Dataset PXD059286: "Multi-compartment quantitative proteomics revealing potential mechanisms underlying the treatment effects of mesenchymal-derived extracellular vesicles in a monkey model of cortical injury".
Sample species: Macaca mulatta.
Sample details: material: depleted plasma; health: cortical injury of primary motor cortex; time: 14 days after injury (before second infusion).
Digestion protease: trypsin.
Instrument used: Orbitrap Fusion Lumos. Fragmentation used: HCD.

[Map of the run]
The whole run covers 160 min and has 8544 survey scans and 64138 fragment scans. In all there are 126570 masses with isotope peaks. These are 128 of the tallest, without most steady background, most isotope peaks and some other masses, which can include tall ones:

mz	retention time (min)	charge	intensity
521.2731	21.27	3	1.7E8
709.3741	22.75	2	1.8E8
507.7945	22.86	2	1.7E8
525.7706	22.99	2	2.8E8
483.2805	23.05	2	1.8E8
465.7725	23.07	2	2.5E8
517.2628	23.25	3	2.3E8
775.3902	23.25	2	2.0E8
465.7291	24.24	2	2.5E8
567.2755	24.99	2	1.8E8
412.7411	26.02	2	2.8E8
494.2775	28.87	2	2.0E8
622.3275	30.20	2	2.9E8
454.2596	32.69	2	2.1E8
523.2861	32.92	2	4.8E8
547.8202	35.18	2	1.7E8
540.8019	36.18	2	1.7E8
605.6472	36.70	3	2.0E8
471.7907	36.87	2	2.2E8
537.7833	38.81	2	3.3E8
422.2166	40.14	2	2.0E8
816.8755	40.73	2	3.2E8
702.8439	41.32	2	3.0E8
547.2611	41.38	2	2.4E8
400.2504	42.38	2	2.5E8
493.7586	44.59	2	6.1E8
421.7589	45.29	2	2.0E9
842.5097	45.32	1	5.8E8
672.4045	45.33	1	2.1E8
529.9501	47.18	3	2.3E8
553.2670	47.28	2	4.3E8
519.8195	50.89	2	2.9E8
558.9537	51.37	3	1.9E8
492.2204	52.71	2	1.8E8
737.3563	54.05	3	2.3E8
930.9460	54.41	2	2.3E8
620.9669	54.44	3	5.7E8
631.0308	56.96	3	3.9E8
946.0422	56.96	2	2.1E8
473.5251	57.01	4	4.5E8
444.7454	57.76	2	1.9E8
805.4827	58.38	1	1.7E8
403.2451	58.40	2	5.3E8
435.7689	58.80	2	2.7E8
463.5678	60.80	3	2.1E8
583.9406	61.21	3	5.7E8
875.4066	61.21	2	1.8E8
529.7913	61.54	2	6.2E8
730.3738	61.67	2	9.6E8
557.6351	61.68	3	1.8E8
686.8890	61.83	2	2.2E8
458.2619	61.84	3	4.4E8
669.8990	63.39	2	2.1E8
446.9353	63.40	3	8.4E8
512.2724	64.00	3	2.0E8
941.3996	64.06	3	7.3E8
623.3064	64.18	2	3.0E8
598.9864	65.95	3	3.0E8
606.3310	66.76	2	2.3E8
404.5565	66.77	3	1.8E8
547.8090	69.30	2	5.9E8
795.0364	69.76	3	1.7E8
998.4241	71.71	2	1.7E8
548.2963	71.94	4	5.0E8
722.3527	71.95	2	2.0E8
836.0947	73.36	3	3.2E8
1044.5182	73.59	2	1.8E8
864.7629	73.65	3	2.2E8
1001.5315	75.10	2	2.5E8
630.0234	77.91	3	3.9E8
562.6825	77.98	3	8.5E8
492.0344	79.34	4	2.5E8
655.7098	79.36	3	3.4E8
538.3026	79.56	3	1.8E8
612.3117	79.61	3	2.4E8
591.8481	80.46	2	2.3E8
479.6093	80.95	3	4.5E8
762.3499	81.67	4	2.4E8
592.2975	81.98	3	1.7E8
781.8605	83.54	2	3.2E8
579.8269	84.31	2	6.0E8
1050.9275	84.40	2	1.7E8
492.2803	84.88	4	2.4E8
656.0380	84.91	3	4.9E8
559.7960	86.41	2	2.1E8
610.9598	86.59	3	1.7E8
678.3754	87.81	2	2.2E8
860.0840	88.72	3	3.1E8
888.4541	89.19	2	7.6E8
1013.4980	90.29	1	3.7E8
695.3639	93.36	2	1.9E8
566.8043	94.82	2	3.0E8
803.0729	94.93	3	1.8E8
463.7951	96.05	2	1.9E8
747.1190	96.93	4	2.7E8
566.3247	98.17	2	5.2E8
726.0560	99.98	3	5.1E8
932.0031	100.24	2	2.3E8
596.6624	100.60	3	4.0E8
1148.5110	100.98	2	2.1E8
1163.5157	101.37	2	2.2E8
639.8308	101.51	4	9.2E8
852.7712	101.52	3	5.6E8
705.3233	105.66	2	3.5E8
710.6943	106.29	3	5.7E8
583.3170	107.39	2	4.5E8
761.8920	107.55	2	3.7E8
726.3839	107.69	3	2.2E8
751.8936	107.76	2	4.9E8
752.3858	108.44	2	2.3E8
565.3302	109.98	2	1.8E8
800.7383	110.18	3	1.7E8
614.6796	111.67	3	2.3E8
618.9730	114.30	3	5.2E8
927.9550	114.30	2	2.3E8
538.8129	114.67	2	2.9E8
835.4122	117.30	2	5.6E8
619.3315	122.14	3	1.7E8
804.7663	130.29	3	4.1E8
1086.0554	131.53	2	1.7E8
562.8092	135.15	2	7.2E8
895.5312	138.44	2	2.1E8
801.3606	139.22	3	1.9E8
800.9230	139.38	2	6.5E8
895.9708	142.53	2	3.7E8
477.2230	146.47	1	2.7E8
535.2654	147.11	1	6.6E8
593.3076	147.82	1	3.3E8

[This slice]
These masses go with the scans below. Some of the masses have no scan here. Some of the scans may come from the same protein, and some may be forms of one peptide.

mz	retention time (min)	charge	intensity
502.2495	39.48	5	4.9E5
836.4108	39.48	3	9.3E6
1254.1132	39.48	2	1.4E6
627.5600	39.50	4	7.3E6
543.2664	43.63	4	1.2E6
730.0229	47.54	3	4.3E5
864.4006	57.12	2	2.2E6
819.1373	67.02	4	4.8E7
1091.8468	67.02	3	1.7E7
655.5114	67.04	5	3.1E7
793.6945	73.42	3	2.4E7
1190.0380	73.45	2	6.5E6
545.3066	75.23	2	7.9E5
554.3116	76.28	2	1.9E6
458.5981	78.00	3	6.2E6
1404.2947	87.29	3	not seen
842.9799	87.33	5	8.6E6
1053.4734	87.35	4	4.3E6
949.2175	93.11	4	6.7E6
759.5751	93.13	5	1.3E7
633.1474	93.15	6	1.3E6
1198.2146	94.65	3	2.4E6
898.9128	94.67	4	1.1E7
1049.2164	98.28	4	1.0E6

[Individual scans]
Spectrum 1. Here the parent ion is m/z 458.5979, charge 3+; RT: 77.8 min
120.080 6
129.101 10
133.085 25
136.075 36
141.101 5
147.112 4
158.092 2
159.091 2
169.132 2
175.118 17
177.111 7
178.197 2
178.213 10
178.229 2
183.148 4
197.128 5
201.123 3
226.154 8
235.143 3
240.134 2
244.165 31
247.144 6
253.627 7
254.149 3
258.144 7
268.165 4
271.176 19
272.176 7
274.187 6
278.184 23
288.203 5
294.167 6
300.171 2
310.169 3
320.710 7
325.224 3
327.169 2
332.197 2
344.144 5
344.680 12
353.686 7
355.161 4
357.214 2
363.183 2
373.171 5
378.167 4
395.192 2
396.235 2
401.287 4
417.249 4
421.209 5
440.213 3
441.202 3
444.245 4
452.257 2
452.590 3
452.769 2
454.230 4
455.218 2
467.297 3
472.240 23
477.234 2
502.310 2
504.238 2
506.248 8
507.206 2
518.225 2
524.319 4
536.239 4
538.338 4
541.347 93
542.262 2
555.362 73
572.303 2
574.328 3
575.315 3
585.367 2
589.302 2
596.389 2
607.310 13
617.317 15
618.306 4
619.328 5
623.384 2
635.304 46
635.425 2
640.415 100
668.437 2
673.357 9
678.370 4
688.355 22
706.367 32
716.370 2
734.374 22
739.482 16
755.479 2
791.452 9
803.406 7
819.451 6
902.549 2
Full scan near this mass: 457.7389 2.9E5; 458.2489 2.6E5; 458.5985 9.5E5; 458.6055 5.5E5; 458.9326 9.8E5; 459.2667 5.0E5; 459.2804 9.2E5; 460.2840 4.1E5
Assignments:
136.08 imm. Y
158.09 y1-NH3
169.13 internal-T(-h2o)I-CO
175.12 y1
197.13 internal-T(-h2o)I
240.13 b2-H2O
254.15 internal-GT(-h2o)I
258.14 b2
271.18 y5^2
288.20 y2
320.71 y6^2
344.14 internal-EDV
355.16 b3-H2O
373.17 b3
378.17 internal-DVY
401.29 y3
444.25 a4
452.59 precursor-H2O^3
454.23 b4-H2O
455.22 b4-NH3
467.30 y4-NH3
472.24 b4
477.23 internal-DVYV
507.21 internal-EDVY
524.32 y5-NH3
541.35 y5
607.31 a5
623.38 y6-NH3
635.30 b5
640.42 y6
716.37 b6-H2O
734.37 b6
739.48 y7
902.55 y8
Best hit: KEDVYVVGT(-h2o)ILR, probability 90%
Protein: C4b-binding protein alpha chain (EGK_01711, G7MEQ0)

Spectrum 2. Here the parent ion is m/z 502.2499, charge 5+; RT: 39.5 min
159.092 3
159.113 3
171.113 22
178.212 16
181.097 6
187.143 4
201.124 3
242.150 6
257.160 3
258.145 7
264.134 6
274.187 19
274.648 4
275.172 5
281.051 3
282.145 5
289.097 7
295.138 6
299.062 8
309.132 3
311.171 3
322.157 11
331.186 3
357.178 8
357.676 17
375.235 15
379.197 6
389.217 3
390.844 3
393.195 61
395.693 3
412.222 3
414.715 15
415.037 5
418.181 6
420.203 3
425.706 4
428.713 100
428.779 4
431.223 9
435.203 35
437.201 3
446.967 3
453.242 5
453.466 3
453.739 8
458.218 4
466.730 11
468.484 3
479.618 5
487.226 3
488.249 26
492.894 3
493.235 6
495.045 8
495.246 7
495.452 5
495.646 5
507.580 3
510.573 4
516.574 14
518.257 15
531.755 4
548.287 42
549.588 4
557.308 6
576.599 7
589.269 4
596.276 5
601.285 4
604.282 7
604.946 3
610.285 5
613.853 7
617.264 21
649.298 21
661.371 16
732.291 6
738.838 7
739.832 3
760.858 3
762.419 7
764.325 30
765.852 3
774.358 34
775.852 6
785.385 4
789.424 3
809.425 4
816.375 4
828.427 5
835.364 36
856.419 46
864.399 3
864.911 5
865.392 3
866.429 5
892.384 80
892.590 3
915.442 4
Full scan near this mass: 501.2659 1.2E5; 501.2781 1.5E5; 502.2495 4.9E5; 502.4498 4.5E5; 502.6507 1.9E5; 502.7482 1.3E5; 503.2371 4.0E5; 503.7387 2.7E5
Assignments:
257.16 y2-H2O
258.15 y2-NH3
274.65 y4^2
275.17 y2
309.13 b4^2
331.19 y5^2
418.18 y3-NH3
435.20 y3
492.89 b12^3
516.57 b13^3
531.76 b8^2
548.29 y4
589.27 a4
617.26 b4
661.37 y5
738.84 b12^2
762.42 y6
774.36 b13^2
864.40 b15-H2O^2
Best hit: YRC(cam)HPGYKPTTDAPTTLIC(cam)QK, probability 90%
Protein: C4b-binding protein alpha chain (EGK_01711, G7MEQ0)
Likely interfering peptide: LGADMEDVR (2+, m/z 503.24): b2 171.11, b3 242.15, y2 274.19, b4 357.18, y3 389.22, y4 518.26, y5 649.30, b7 732.29, y6 764.33, y7 835.36, y8 892.38

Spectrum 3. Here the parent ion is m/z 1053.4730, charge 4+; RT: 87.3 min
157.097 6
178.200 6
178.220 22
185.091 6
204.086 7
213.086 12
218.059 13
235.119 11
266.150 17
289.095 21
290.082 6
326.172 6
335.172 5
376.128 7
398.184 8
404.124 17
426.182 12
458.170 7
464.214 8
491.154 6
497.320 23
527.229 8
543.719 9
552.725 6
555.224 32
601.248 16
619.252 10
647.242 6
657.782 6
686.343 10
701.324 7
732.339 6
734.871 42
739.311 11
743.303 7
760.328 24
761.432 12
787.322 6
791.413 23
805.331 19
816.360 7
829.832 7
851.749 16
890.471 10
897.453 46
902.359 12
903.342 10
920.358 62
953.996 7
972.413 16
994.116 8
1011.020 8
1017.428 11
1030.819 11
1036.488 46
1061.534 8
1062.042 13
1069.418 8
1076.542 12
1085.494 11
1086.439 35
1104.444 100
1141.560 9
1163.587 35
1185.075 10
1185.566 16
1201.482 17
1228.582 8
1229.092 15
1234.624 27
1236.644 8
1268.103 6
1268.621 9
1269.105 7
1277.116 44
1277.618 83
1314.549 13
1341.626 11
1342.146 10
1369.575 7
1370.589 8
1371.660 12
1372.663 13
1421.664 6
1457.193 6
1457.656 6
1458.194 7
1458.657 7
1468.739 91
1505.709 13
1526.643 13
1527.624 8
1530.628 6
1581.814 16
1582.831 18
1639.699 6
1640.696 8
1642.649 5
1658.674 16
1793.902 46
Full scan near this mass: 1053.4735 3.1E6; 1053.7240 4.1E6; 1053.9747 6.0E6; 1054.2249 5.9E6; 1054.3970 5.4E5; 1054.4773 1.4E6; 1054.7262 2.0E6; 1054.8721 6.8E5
Assignments:
157.10 internal-PS-CO
185.09 internal-PS
213.09 internal-DP
218.06 b2
235.12 internal-PH
266.15 internal-PPA
289.10 b3
290.08 internal-C(cam)E
326.17 internal-LPD
376.13 a4
404.12 b4
426.18 internal-PPAC(cam)
458.17 internal-PAC(cam)E
491.15 b5
497.32 y4
543.72 b10-H2O^2
552.73 b10^2
555.22 internal-PPAC(cam)E
601.25 b11^2
619.25 b6
647.24 internal-PSSC(cam)TN
686.34 y11^2
734.87 y12^2
761.43 y6
787.32 b7-H2O
791.41 y13^2
805.33 b7
829.83 b15^2
851.75 y22^3
890.47 y7
897.45 y15^2
902.36 b8-H2O
903.34 b8-NH3
920.36 b8
954.00 y16^2
1011.02 y17^2
1017.43 b9
1036.49 y27^3
1061.53 y18^2
1062.04 y18^2 iso1
1076.54 y8
1086.44 b10-H2O
1104.44 b10
1141.56 y19^2
1163.59 y9
1185.08 y20^2
1185.57 y20^2 iso1
1201.48 b11
1228.58 y21^2
1229.09 y21^2 iso1
1234.62 y10
1268.10 y22-H2O^2
1268.62 y22-NH3^2
1277.12 y22^2
1277.62 y22^2 iso1
1341.63 y23^2
1369.58 b13
1370.59 b13 iso1
1371.66 y11
1372.66 y11 iso1
1421.66 y24^2
1457.19 y25^2
1468.74 y12
1505.71 y26^2
1581.81 y13
1582.83 y13 iso1
1658.67 b15
1793.90 y15
Best hit: C(cam)GADSKWDPSPPAC(cam)EPSSC(cam)TNLPDIPHASWETYPRPK, probability 99%
Protein: C4b-binding protein alpha chain (EGK_01711, G7MEQ0)

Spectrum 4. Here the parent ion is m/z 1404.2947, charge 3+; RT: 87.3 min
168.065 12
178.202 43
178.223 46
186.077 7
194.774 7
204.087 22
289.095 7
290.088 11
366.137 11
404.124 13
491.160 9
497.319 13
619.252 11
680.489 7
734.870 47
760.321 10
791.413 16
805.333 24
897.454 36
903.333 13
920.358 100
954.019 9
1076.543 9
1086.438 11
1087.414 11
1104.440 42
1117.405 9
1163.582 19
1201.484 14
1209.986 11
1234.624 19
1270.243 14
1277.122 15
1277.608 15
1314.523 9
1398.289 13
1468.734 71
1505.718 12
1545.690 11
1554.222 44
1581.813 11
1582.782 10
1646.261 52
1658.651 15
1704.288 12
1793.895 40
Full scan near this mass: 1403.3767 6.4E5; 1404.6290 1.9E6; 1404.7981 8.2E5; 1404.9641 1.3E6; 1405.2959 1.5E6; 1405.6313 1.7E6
The same neutral mass as scan 3, at another charge and at about the same time. The peaks in common include scan 3's y10, y12, y12^2, y13, y13^2, y15, y15^2 and y22^2.
Assignments:
289.10 b3
404.12 b4
491.16 b5
497.32 y4
619.25 b6
734.87 y12^2
791.41 y13^2
805.33 b7
897.45 y15^2
903.33 b8-NH3
920.36 b8
1076.54 y8
1086.44 b10-H2O
1087.41 b10-NH3
1104.44 b10
1163.58 y9
1201.48 b11
1234.62 y10
1277.12 y22^2
1398.29 precursor-H2O^3
1468.73 y12
1554.22 y27^2
1581.81 y13
1646.26 y29^2
1658.65 b15
1793.90 y15
Best hit: C(cam)GADSKWDPSPPAC(cam)EPSSC(cam)TNLPDIPHASWETYPRPK, probability 90%
Protein: C4b-binding protein alpha chain (EGK_01711, G7MEQ0)

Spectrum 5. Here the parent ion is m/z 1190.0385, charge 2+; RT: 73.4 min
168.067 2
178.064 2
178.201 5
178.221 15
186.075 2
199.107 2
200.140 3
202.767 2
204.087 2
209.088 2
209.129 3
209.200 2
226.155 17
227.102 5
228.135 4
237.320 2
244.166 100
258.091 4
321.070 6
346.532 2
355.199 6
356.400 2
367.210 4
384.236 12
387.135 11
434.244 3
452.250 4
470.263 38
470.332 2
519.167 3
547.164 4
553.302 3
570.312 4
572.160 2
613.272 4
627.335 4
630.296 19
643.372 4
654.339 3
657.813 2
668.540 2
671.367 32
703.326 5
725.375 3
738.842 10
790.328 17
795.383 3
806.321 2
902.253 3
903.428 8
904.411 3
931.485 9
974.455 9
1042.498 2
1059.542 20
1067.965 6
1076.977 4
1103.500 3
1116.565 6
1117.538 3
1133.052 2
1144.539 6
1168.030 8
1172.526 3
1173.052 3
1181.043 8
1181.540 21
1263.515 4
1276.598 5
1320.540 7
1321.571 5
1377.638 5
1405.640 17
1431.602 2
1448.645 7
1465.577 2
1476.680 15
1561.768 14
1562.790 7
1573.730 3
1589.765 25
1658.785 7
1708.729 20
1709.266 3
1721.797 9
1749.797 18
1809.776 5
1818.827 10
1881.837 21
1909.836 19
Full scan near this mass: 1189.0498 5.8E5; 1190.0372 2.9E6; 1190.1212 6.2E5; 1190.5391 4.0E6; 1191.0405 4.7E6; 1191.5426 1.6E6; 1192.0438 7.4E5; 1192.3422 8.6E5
Assignments:
199.11 internal-TP
200.14 a2
226.16 y2-H2O
227.10 internal-PE
228.14 b2
244.17 y2
258.09 internal-C(cam)P
321.07 internal-C(cam)C(cam)
355.20 y3-H2O
367.21 b3-NH3
384.24 b3
387.14 internal-C(cam)PE
452.25 y4-H2O
470.26 y4
547.16 internal-C(cam)C(cam)PE
570.31 b4
613.27 y5-NH3
630.30 y5
643.37 a5
654.34 b5-NH3
671.37 b5
703.33 b11^2
738.84 b12^2
790.33 y6
795.38 b13^2
931.49 b7
974.46 y8
1059.54 b8
1067.97 y17-NH3^2
1103.50 y9
1116.57 b9
1181.04 precursor-H2O^2
1181.54 precursor-NH3^2
1263.52 y10
1276.60 b10
1320.54 y11
1377.64 a11
1405.64 b11
1476.68 b12
1561.77 a13
1589.77 b13
1708.73 y14
1721.80 a14
1749.80 b14
1809.78 y15
1881.84 a15
1909.84 b15
Best hit: NLRWTPYQGC(cam)EALC(cam)C(cam)PEPK, probability 99%
Protein: C4b-binding protein alpha chain (EGK_01711, G7MEQ0)

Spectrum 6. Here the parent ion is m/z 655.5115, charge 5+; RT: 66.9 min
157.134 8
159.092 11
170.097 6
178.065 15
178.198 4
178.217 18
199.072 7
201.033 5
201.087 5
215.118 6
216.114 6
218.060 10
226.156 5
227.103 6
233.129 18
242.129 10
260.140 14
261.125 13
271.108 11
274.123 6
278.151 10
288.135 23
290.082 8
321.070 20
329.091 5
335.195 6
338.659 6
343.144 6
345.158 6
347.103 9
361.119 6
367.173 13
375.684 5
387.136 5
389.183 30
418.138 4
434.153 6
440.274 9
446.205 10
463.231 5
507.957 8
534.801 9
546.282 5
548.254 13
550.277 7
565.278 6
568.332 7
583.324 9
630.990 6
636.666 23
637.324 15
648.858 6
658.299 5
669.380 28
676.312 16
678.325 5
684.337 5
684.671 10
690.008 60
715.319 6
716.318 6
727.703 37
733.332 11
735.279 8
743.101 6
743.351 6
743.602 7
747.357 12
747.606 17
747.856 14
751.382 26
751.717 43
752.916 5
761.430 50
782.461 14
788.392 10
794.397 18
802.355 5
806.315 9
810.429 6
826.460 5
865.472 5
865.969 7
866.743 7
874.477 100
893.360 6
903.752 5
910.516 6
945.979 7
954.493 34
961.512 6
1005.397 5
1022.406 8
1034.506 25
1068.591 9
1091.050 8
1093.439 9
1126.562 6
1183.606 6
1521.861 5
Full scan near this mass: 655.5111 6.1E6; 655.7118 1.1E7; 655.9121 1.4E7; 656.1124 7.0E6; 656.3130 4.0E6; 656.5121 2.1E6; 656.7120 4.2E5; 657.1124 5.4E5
Assignments:
159.09 imm. W
201.09 internal-EA
218.06 internal-GC(cam)
226.16 internal-PK
227.10 internal-PE
233.13 internal-PY-CO
260.14 a2
261.13 internal-PY
274.12 internal-LC(cam)
288.14 b2
290.08 internal-C(cam)E
321.07 internal-C(cam)C(cam)
329.09 internal-GC(cam)E-H2O
335.20 y5^2
345.16 internal-ALC(cam)
347.10 internal-GC(cam)E
361.12 internal-C(cam)EA
367.17 b3-H2O
387.14 internal-C(cam)PE
389.18 internal-PYQ
418.14 internal-GC(cam)EA
434.15 internal-LC(cam)C(cam)
440.27 y3
446.21 internal-PYQG
507.96 y13^3
534.80 y9^2
548.25 b4
568.33 y4
583.32 y15^3
636.67 y16^3
648.86 y11^2
658.30 b5-H2O
669.38 y5
676.31 b5
690.01 y17^3
715.32 b6-H2O
727.70 y18^3
733.33 b6
735.28 internal-PYQGC(cam)E
751.38 y19^3
751.72 y19^3 iso1
752.92 y13-NH3^2
761.43 y13^2
782.46 y6
794.40 y20^3
865.47 y15-H2O^2
865.97 y15-NH3^2
866.74 y22^3
874.48 y15^2
893.36 b7
910.52 y7
945.98 y16-NH3^2
954.49 y16^2
1022.41 b8
1034.51 y17^2
1068.59 y9
1091.05 y18^2
1093.44 b9
1126.56 y19^2
1183.61 y10
1521.86 y13
Best hit: WTPYQGC(cam)EALC(cam)C(cam)PEPKLDSAQITQHRK, probability 99%
Protein: C4b-binding protein alpha chain (EGK_01711, G7MEQ0)

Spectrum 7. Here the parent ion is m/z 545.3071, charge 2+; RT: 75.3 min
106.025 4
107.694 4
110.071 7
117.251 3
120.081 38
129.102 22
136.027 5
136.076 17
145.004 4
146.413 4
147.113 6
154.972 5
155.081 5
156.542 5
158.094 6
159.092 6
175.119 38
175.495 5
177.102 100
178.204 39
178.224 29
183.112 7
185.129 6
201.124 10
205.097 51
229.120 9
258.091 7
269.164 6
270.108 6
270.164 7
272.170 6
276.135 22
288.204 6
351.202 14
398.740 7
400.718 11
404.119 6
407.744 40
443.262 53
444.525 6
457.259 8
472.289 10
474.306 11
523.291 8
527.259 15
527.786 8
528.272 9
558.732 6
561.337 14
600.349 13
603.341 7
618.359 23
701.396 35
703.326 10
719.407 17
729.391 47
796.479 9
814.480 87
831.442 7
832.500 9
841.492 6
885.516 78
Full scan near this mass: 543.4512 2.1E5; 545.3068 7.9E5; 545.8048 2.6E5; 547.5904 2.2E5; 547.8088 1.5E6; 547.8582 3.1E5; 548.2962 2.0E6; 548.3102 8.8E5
Assignments:
120.08 imm. F
158.09 y1-NH3
175.12 y1
177.10 a2
185.13 internal-AL
205.10 b2
272.17 y5-H2O^2
276.14 b3
288.20 y2
351.20 y7^2
398.74 y8-H2O^2
407.74 y8^2
443.26 y9^2
474.31 y4
561.34 y5
600.35 y6-H2O
618.36 y6
701.40 y7
814.48 y8
885.52 y9
Best hit: GFALT(-h2o)GSSVIR, probability 85%
Protein: C4b-binding protein alpha chain (EGK_01711, G7MEQ0)

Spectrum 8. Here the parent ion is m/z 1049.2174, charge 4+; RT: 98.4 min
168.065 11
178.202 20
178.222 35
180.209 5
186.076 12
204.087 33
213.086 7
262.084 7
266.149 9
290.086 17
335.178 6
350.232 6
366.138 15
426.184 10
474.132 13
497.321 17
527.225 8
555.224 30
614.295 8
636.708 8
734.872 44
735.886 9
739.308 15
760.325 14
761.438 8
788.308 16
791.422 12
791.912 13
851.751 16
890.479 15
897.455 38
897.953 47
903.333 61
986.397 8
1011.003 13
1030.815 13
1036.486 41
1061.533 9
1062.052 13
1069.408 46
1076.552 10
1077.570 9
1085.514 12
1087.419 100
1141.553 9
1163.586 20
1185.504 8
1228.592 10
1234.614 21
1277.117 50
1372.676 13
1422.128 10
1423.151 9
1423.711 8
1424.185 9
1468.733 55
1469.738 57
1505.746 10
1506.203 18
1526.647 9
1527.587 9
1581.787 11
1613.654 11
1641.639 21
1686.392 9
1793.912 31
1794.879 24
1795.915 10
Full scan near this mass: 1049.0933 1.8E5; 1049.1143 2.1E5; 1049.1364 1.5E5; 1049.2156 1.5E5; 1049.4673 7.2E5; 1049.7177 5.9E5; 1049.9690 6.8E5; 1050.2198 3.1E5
Compared with scan 4, the neutral mass is about 17.02 Da lighter. Shared peaks include scan 4's y9, y10, y12, y12^2, y13^2, y15, y15^2 and y22^2. Moved by the same mass: that scan's b5 to 474.13, b7 to 788.31, b8 to 903.33, b10 to 1087.42, b15 to 1641.64.
Assignments:
213.09 internal-DP
262.08 internal-C(cam)T
266.15 internal-PPA
426.18 internal-PPAC(cam)
474.13 b5
497.32 y4
555.22 internal-PPAC(cam)E
734.87 y12^2
761.44 y6
788.31 b7
791.42 y13^2
851.75 y22^3
890.48 y7
897.46 y15^2
897.95 y15^2 iso1
903.33 b8
1011.00 y17^2
1036.49 y27^3
1061.53 y18^2
1069.41 b10-H2O
1076.55 y8
1087.42 b10
1141.55 y19^2
1163.59 y9
1228.59 y21^2
1234.61 y10
1277.12 y22^2
1468.73 y12
1469.74 y12 iso1
1641.64 b15
1793.91 y15
Best hit: C(pyrocam)GADSKWDPSPPAC(cam)EPSSC(cam)TNLPDIPHASWETYPRPK, probability 70%
Protein: C4b-binding protein alpha chain (EGK_01711, G7MEQ0), if the peptide is right

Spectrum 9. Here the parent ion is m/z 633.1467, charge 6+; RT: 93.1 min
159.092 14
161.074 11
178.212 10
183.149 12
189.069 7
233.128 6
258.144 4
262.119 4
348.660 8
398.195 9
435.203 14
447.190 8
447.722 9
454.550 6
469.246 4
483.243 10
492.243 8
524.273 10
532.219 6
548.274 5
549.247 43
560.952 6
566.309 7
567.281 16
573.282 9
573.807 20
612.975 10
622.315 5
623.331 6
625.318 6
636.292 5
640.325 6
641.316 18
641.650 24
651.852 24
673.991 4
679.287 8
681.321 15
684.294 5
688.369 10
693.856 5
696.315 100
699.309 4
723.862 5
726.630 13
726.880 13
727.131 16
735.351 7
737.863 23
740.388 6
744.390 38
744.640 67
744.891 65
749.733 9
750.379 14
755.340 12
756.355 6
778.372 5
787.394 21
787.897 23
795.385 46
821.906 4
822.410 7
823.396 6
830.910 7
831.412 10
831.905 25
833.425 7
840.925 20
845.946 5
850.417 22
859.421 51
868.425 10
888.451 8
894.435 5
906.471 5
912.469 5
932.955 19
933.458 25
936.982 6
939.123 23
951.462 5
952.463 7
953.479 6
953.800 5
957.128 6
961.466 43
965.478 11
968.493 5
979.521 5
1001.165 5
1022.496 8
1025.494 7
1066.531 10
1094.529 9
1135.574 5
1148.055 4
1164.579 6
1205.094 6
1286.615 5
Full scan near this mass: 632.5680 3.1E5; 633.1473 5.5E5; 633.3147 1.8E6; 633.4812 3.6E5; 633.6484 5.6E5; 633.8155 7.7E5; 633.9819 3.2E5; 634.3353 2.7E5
Assignments:
258.14 y2-NH3
262.12 internal-FN
348.66 y5^2
398.20 y6^2
435.20 y3
454.55 b12^3
492.24 b13^3
532.22 y4-NH3
549.25 y4
573.28 b16^3
622.32 b17^3
640.33 b5
641.32 b18^3
641.65 b18^3 iso1
679.29 y5-NH3
681.32 b12^2
696.32 y5
737.86 b13^2
750.38 y12^2
787.39 b14^2
787.90 b14^2 iso1
795.39 y6
821.91 b15-H2O^2
822.41 b15-NH3^2
823.40 y13-NH3^2
830.91 b15^2
831.41 b15^2 iso1
831.91 y13^2
850.42 b16-H2O^2
859.42 b16^2
888.45 y14^2
932.96 b17^2
933.46 b8-H2O
936.98 y15^2
939.12 b25^3
951.46 b8
952.46 b18-H2O^2
961.47 b18^2
965.48 y16^2
979.52 y8
1066.53 b20^2
1094.53 y9
1148.06 b21^2
1205.09 b22^2
1286.62 b23^2
Best hit: ITC(cam)HKPDVSHGEIVSGFGPIYNYKDAIVFNC(cam)QK, probability 99%
Protein: C4b-binding protein alpha chain (EGK_01711, G7MEQ0)

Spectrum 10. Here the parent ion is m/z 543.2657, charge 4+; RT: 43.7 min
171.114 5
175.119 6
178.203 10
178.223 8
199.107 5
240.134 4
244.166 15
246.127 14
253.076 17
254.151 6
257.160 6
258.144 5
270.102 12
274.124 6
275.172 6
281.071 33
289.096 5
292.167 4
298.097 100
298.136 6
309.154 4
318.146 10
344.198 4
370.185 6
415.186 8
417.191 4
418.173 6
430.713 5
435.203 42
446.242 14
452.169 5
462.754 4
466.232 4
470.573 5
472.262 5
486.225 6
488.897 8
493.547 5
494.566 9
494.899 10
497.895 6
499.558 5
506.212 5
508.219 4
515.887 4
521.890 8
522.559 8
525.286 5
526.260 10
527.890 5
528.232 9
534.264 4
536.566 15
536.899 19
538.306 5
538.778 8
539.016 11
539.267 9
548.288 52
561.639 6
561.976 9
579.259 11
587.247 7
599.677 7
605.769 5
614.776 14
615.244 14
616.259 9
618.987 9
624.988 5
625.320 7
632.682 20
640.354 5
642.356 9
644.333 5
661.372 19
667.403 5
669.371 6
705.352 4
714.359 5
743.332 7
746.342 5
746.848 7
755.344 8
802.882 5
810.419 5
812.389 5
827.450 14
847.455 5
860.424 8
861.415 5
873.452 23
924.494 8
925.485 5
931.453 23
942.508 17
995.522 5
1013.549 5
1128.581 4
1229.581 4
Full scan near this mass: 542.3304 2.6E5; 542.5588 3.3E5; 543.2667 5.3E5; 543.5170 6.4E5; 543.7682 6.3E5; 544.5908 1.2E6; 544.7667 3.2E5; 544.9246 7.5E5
Assignments:
171.11 internal-PT-CO
199.11 internal-PT
246.13 internal-IC(cam)-CO
257.16 y2-H2O
258.14 y2-NH3
270.10 a2
274.12 internal-IC(cam)
275.17 y2
289.10 internal-C(cam)Q
292.17 internal-YK
298.10 b2
318.15 internal-PGY
415.19 internal-PTTD
417.19 y3-H2O
418.17 y3-NH3
435.20 y3
446.24 internal-PGYK
452.17 b4
462.75 y8-H2O^2
539.02 precursor-NH3^4
539.27 precursor-NH3^4 iso1
548.29 y4
579.26 b10^2
605.77 b11-H2O^2
614.78 b11^2
624.99 y17^3
625.32 y17^3 iso1
661.37 y5
714.36 y13^2
743.33 b6
746.34 b14-H2O^2
746.85 b14-H2O^2 iso1
755.34 b14^2
802.88 b15-H2O^2
827.45 y7-H2O
924.49 y8-H2O
925.49 y8-NH3
942.51 y8
1013.55 y9
1128.58 y10
Best hit: C(cam)HPGYKPTTDAPT(-h2o)TLIC(cam)QK, probability 45% or C(cam)HPGYKPTTDAPTT(-h2o)LIC(cam)QK, probability 45%
Protein: C4b-binding protein alpha chain (EGK_01711, G7MEQ0)

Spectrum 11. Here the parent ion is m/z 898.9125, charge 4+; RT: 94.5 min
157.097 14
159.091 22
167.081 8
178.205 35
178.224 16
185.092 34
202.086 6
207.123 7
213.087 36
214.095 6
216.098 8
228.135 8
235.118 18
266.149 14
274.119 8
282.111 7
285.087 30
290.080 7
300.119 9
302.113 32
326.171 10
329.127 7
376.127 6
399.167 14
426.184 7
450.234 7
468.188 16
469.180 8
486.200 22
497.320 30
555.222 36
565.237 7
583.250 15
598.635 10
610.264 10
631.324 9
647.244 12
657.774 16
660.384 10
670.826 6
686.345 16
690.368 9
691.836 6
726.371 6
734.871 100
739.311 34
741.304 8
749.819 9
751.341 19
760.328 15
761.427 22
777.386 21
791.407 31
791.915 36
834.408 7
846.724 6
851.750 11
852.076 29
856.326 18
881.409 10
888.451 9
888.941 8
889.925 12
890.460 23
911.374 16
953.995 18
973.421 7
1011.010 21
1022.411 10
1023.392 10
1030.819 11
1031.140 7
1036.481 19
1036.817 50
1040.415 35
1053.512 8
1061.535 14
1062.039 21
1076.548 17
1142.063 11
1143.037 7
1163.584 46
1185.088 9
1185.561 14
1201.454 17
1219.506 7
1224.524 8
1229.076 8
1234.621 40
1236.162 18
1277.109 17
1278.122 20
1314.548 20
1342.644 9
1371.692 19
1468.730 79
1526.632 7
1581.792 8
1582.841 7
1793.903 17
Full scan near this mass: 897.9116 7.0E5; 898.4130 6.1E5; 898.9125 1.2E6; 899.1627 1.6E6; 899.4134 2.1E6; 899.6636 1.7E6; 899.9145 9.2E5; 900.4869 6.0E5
Against scan 4, this peptide measures about 618.24 Da lighter. Shared peaks include scan 4's y9, y10, y12, y12^2, y13, y13^2, y15 and y22^2. Shifted by that mass: that scan's b8 to 302.11 (b2 here), b10 to 486.20 (b4 here), b11 to 583.25 (b5 here), b15 to 1040.42 (b9 here).
Assignments:
157.10 internal-PS-CO
159.09 imm. W
167.08 internal-PS-H2O
185.09 internal-PS
207.12 internal-PH-CO
213.09 internal-DP
216.10 internal-TN
228.14 internal-NL
235.12 internal-PH
266.15 internal-PPA
274.12 a2
282.11 internal-DPS-H2O
290.08 internal-C(cam)E
300.12 internal-DPS
302.11 b2
326.17 internal-LPD
329.13 internal-PAC(cam)
376.13 internal-C(cam)TN
399.17 b3
450.23 internal-PSPPA
468.19 b4-H2O
486.20 b4
497.32 y4
555.22 internal-PPAC(cam)E
565.24 b5-H2O
583.25 b5
598.64 y15^3
610.26 internal-PSPPAC(cam)
631.32 internal-PDIPHA
647.24 internal-PSSC(cam)TN
660.38 y5
686.35 y11^2
734.87 y12^2
751.34 b7
761.43 y6
791.41 y13^2
791.92 y13^2 iso1
851.75 y22^3
888.45 y15-H2O^2
888.94 y15-NH3^2
890.46 y7
911.37 b8
954.00 y16^2
1011.01 y17^2
1022.41 b9-H2O
1036.48 y27^3
1036.82 y27^3 iso1
1040.42 b9
1061.54 y18^2
1062.04 y18^2 iso1
1076.55 y8
1163.58 y9
1185.09 y20^2
1234.62 y10
1277.11 y22^2
1371.69 y11
1468.73 y12
1581.79 y13
1793.90 y15
Best hit: WDPSPPAC(cam)EPSSC(cam)TNLPDIPHASWETYPRPK, probability 99%
Protein: C4b-binding protein alpha chain (EGK_01711, G7MEQ0)

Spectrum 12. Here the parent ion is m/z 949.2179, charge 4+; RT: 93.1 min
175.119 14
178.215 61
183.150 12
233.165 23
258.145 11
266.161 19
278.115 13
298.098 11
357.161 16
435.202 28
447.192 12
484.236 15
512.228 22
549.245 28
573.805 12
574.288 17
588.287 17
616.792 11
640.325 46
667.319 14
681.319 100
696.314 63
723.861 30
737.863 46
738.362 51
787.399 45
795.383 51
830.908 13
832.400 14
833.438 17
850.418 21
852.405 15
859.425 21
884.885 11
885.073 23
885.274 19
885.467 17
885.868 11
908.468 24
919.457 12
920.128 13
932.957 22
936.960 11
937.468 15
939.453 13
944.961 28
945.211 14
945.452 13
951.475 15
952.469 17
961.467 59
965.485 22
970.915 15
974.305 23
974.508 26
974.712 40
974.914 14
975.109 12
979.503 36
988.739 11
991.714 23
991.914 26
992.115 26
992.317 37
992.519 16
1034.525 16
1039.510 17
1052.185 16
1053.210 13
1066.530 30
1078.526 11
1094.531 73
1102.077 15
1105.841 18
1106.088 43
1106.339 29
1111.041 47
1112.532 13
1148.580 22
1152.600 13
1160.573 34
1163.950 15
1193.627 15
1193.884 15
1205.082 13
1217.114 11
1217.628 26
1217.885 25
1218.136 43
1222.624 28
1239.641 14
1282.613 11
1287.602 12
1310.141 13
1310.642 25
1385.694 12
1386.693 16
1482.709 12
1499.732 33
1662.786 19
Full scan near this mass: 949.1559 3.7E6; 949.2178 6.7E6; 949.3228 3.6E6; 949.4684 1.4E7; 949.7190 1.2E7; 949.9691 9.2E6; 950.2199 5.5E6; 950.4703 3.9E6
The same neutral mass as scan 9, in a different charge state and at about the same time. Shared peaks include scan 9's b22^2, y3, y4, y5, y6, y8, y9 and y16^2.
Assignments:
258.15 y2-NH3
266.16 internal-HK
278.12 internal-YN
298.10 internal-C(cam)H
357.16 b3-H2O
435.20 y3
484.24 a4
512.23 b4
549.25 y4
588.29 b10^2
616.79 b11^2
640.33 b5
681.32 b12^2
696.31 y5
737.86 b13^2
738.36 b13^2 iso1
787.40 b14^2
795.38 y6
830.91 b15^2
850.42 b16-H2O^2
852.41 b7
859.43 b16^2
908.47 y7
919.46 y24^3
932.96 b17^2
936.96 y15^2
937.47 y15^2 iso1
944.96 precursor-NH3^4
945.21 precursor-NH3^4 iso1
951.48 b8
952.47 b18-H2O^2
961.47 b18^2
965.49 y16^2
979.50 y8
1052.19 y28^3
1066.53 b20^2
1094.53 y9
1111.04 y19^2
1160.57 y20^2
1205.08 b22^2
1217.11 y21^2
1222.62 y10
1310.14 y23^2
1310.64 y23^2 iso1
1385.69 y11
1386.69 y11 iso1
1482.71 y12-NH3
1499.73 y12
1662.79 y13
Best hit: ITC(cam)HKPDVSHGEIVSGFGPIYNYKDAIVFNC(cam)QK, probability 99%
Protein: C4b-binding protein alpha chain (EGK_01711, G7MEQ0)

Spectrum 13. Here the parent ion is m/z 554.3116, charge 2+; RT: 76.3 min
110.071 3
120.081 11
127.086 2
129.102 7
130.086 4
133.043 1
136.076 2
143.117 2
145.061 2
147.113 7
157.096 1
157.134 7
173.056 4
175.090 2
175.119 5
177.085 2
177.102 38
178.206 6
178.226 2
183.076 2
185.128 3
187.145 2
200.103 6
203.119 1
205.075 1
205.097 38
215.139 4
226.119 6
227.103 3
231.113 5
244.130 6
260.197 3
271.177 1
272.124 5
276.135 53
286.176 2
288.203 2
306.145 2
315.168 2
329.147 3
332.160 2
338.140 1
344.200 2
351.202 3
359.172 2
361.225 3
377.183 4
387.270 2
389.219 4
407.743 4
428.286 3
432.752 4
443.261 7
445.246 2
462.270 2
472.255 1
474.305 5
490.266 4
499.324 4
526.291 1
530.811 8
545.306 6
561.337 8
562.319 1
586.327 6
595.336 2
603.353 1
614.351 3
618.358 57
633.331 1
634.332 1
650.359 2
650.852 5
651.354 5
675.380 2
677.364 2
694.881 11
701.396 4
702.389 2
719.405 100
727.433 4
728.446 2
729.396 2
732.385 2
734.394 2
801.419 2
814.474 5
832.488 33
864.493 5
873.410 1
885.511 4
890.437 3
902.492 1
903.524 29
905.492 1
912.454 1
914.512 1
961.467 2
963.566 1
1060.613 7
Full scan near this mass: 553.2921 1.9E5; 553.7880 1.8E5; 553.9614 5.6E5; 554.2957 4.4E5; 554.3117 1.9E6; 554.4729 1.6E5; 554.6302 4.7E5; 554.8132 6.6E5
Against scan 7, the neutral mass is about 18.01 Da heavier. Recurring here: scan 7's b2, b3, y1, y2, y4, y5 and y6. Moved by the same mass: that scan's y7 to 719.41, y8 to 832.49, y9 to 903.52.
Assignments:
120.08 imm. F
145.06 internal-GS
157.13 internal-AL-CO
175.12 y1
177.10 a2
185.13 internal-AL
187.15 internal-LT-CO
205.10 b2
215.14 internal-LT
271.18 y2-NH3
276.14 b3
286.18 internal-ALT
288.20 y2
351.20 y7-H2O^2
361.23 a4
387.27 y3
389.22 b4
407.74 y8-H2O^2
443.26 y9-H2O^2
462.27 a5
472.26 b5-H2O
474.31 y4
490.27 b5
545.31 precursor-H2O^2
561.34 y5
618.36 y6
701.40 y7-H2O
719.41 y7
814.47 y8-H2O
832.49 y8
885.51 y9-H2O
903.52 y9
Best hit: GFALTGSSVIR, probability 99%
Protein: C4b-binding protein alpha chain (EGK_01711, G7MEQ0)

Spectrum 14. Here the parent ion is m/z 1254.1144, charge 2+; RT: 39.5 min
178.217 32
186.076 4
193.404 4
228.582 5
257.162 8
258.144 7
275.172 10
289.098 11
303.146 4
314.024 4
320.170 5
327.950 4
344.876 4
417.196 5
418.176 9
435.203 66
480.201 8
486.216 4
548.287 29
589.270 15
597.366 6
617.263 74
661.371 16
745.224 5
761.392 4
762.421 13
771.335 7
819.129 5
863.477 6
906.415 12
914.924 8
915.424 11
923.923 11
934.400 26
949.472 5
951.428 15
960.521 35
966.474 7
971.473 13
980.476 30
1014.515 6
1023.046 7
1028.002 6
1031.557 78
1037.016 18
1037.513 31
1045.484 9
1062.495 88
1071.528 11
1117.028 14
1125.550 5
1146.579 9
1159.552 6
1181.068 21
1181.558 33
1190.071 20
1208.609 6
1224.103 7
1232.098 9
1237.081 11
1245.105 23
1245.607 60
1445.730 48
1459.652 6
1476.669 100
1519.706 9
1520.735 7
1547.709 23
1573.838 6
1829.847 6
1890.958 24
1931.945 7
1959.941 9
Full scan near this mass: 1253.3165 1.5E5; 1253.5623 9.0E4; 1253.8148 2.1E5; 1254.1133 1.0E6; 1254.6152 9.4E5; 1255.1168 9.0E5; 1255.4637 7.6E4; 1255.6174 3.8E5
Same neutral mass as scan 2, in a different charge state and at about the same time. The peaks in common include that scan's b4, y2, y3, y4, y5 and y6.
Assignments:
257.16 y2-H2O
258.14 y2-NH3
275.17 y2
289.10 internal-C(cam)Q
303.15 b2-NH3
320.17 b2
418.18 y3-NH3
435.20 y3
480.20 b3
548.29 y4
589.27 a4
617.26 b4
661.37 y5
762.42 y6
771.34 b6
863.48 y7
914.92 b16-H2O^2
915.42 b16-NH3^2
923.92 b16^2
934.40 b7
960.52 y8
971.47 b17-H2O^2
980.48 b17^2
1014.52 y18^2
1028.00 b18-H2O^2
1031.56 y9
1037.02 b18^2
1037.51 b18^2 iso1
1062.50 b8
1117.03 b19^2
1146.58 y10
1159.55 b9
1181.07 b20^2
1245.11 precursor-H2O^2
1245.61 precursor-NH3^2
1445.73 y13
1459.65 b12-NH3
1476.67 b12
1519.71 a13
1547.71 b13
1573.84 y14
1829.85 b16-NH3
1890.96 y17
1931.95 a17
1959.94 b17
Best hit: YRC(cam)HPGYKPTTDAPTTLIC(cam)QK, probability 99%
Protein: C4b-binding protein alpha chain (EGK_01711, G7MEQ0)

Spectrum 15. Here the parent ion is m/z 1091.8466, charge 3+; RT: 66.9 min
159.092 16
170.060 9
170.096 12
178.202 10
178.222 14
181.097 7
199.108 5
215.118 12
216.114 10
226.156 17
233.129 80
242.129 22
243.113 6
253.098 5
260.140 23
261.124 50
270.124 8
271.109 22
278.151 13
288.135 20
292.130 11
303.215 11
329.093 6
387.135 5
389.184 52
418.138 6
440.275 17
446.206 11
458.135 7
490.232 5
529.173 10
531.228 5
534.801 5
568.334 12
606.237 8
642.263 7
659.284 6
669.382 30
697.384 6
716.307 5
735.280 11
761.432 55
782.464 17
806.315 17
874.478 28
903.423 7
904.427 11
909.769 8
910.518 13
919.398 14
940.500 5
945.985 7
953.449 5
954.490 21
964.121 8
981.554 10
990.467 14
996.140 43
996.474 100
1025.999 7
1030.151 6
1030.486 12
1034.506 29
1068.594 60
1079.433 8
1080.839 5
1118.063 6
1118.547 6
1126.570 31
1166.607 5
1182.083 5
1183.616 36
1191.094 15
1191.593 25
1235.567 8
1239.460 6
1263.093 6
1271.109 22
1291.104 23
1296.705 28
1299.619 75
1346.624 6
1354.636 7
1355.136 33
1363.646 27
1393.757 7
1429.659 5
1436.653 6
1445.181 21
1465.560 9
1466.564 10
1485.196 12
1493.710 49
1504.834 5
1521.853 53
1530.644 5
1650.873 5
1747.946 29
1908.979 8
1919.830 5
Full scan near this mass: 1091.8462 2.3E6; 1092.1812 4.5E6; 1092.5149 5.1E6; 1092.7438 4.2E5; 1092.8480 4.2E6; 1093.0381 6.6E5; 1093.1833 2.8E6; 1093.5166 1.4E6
Same neutral mass as scan 6, in a different charge state and at about the same time. Shared peaks include scan 6's y9^2, y10, y13, y13^2, y15^2, y16^2, y17^2 and y19^2.
Assignments:
159.09 imm. W
181.10 internal-TP-H2O
199.11 internal-TP
226.16 internal-PK
233.13 internal-PY-CO
260.14 a2
261.12 internal-PY
270.12 b2-H2O
288.14 b2
292.13 internal-YQ
303.22 y2
387.14 internal-C(cam)PE
389.18 internal-PYQ
418.14 internal-GC(cam)EA
440.28 y3
446.21 internal-PYQG
490.23 internal-TPYQ
534.80 y9^2
568.33 y4
606.24 internal-PYQGC(cam)
659.28 b5-NH3
669.38 y5
716.31 b6-NH3
735.28 internal-PYQGC(cam)E
761.43 y13^2
782.46 y6
874.48 y15^2
910.52 y7
945.99 y16-NH3^2
954.49 y16^2
981.55 y8
996.14 y25^3
996.47 y25^3 iso1
1026.00 y17-NH3^2
1034.51 y17^2
1068.59 y9
1118.06 y19-NH3^2
1126.57 y19^2
1166.61 y10-NH3
1182.08 y20-H2O^2
1183.62 y10
1191.09 y20^2
1191.59 y20^2 iso1
1271.11 y21^2
1291.10 y22-NH3^2
1296.71 y11
1299.62 y22^2
1354.64 y23-H2O^2
1355.14 y23-NH3^2
1363.65 y23^2
1436.65 y24-NH3^2
1445.18 y24^2
1485.20 y25-NH3^2
1493.71 y25^2
1504.83 y13-NH3
1521.85 y13
1747.95 y15
Best hit: WTPYQGC(cam)EALC(cam)C(cam)PEPKLDSAQITQHRK, probability 99%
Protein: C4b-binding protein alpha chain (EGK_01711, G7MEQ0)

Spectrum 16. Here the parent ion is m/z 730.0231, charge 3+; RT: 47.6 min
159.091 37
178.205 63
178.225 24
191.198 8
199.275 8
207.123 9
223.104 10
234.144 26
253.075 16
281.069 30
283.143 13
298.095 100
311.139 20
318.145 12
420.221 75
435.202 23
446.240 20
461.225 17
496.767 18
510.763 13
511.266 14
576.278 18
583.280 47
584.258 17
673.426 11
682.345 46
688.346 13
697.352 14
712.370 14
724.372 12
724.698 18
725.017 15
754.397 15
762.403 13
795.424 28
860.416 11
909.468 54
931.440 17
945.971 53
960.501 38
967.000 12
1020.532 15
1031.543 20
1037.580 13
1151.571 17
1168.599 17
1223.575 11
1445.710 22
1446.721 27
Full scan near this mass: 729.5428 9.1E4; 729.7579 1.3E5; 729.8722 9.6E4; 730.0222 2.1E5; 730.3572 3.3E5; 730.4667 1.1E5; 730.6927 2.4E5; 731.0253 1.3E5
Relative to scan 2, this peptide measures about 319.17 Da lighter. Recurring here: that scan's y3 and y6. Moved by the same mass: that scan's b4 to 298.10 (b2 here).
Assignments:
298.10 b2
435.20 y3
762.40 y6
860.42 y15-NH3^2
945.97 y17^2
960.50 y8
1031.54 y9
1445.71 y13
1446.72 y13 iso1
Best hit: C(cam)HPGYKPTTDAPTTLIC(cam)QK, probability 90%
Protein: C4b-binding protein alpha chain (EGK_01711, G7MEQ0)
Likely interfering peptide: VGVEHRDQVMKNIVSGYTR (3+, m/z 730.05): y6 682.35, y7 795.42, y8 909.47, y10 1168.60

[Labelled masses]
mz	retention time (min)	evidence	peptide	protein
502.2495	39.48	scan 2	YRC(cam)HPGYKPTTDAPTTLIC(cam)QK	C4b-binding protein alpha chain (G7MEQ0)
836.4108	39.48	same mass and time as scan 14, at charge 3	YRC(cam)HPGYKPTTDAPTTLIC(cam)QK	C4b-binding protein alpha chain (G7MEQ0)
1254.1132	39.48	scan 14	YRC(cam)HPGYKPTTDAPTTLIC(cam)QK	C4b-binding protein alpha chain (G7MEQ0)
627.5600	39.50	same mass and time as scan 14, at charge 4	YRC(cam)HPGYKPTTDAPTTLIC(cam)QK	C4b-binding protein alpha chain (G7MEQ0)
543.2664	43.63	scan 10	C(cam)HPGYKPTTDAPT(-h2o)TLIC(cam)QK (site uncertain)	C4b-binding protein alpha chain (G7MEQ0)
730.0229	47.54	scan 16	C(cam)HPGYKPTTDAPTTLIC(cam)QK	C4b-binding protein alpha chain (G7MEQ0)
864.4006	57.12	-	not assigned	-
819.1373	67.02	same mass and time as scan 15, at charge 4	WTPYQGC(cam)EALC(cam)C(cam)PEPKLDSAQITQHRK	C4b-binding protein alpha chain (G7MEQ0)
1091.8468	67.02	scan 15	WTPYQGC(cam)EALC(cam)C(cam)PEPKLDSAQITQHRK	C4b-binding protein alpha chain (G7MEQ0)
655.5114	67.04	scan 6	WTPYQGC(cam)EALC(cam)C(cam)PEPKLDSAQITQHRK	C4b-binding protein alpha chain (G7MEQ0)
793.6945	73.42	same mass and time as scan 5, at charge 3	NLRWTPYQGC(cam)EALC(cam)C(cam)PEPK	C4b-binding protein alpha chain (G7MEQ0)
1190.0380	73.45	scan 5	NLRWTPYQGC(cam)EALC(cam)C(cam)PEPK	C4b-binding protein alpha chain (G7MEQ0)
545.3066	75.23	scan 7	GFALT(-h2o)GSSVIR	C4b-binding protein alpha chain (G7MEQ0)
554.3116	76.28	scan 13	GFALTGSSVIR	C4b-binding protein alpha chain (G7MEQ0)
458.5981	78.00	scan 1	KEDVYVVGT(-h2o)ILR	C4b-binding protein alpha chain (G7MEQ0)
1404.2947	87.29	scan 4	C(cam)GADSKWDPSPPAC(cam)EPSSC(cam)TNLPDIPHASWETYPRPK	C4b-binding protein alpha chain (G7MEQ0)
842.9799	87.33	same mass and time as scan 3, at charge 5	C(cam)GADSKWDPSPPAC(cam)EPSSC(cam)TNLPDIPHASWETYPRPK	C4b-binding protein alpha chain (G7MEQ0)
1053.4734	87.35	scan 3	C(cam)GADSKWDPSPPAC(cam)EPSSC(cam)TNLPDIPHASWETYPRPK	C4b-binding protein alpha chain (G7MEQ0)
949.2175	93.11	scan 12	ITC(cam)HKPDVSHGEIVSGFGPIYNYKDAIVFNC(cam)QK	C4b-binding protein alpha chain (G7MEQ0)
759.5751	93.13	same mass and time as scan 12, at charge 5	ITC(cam)HKPDVSHGEIVSGFGPIYNYKDAIVFNC(cam)QK	C4b-binding protein alpha chain (G7MEQ0)
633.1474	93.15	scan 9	ITC(cam)HKPDVSHGEIVSGFGPIYNYKDAIVFNC(cam)QK	C4b-binding protein alpha chain (G7MEQ0)
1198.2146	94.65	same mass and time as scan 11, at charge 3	WDPSPPAC(cam)EPSSC(cam)TNLPDIPHASWETYPRPK	C4b-binding protein alpha chain (G7MEQ0)
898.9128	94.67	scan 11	WDPSPPAC(cam)EPSSC(cam)TNLPDIPHASWETYPRPK	C4b-binding protein alpha chain (G7MEQ0)
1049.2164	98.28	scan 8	C(pyrocam)GADSKWDPSPPAC(cam)EPSSC(cam)TNLPDIPHASWETYPRPK (uncertain)	C4b-binding protein alpha chain (G7MEQ0), if the peptide is right

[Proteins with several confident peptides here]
- Scans 1, 2, 3, 4, 5, 6, 7, 9, 10, 11, 12, 13, 14, 15 and 16: 9 peptides of C4b-binding protein alpha chain (EGK_01711, G7MEQ0). These scans cover residues 310-453 of its 670 residues. Scan 8 may belong here too.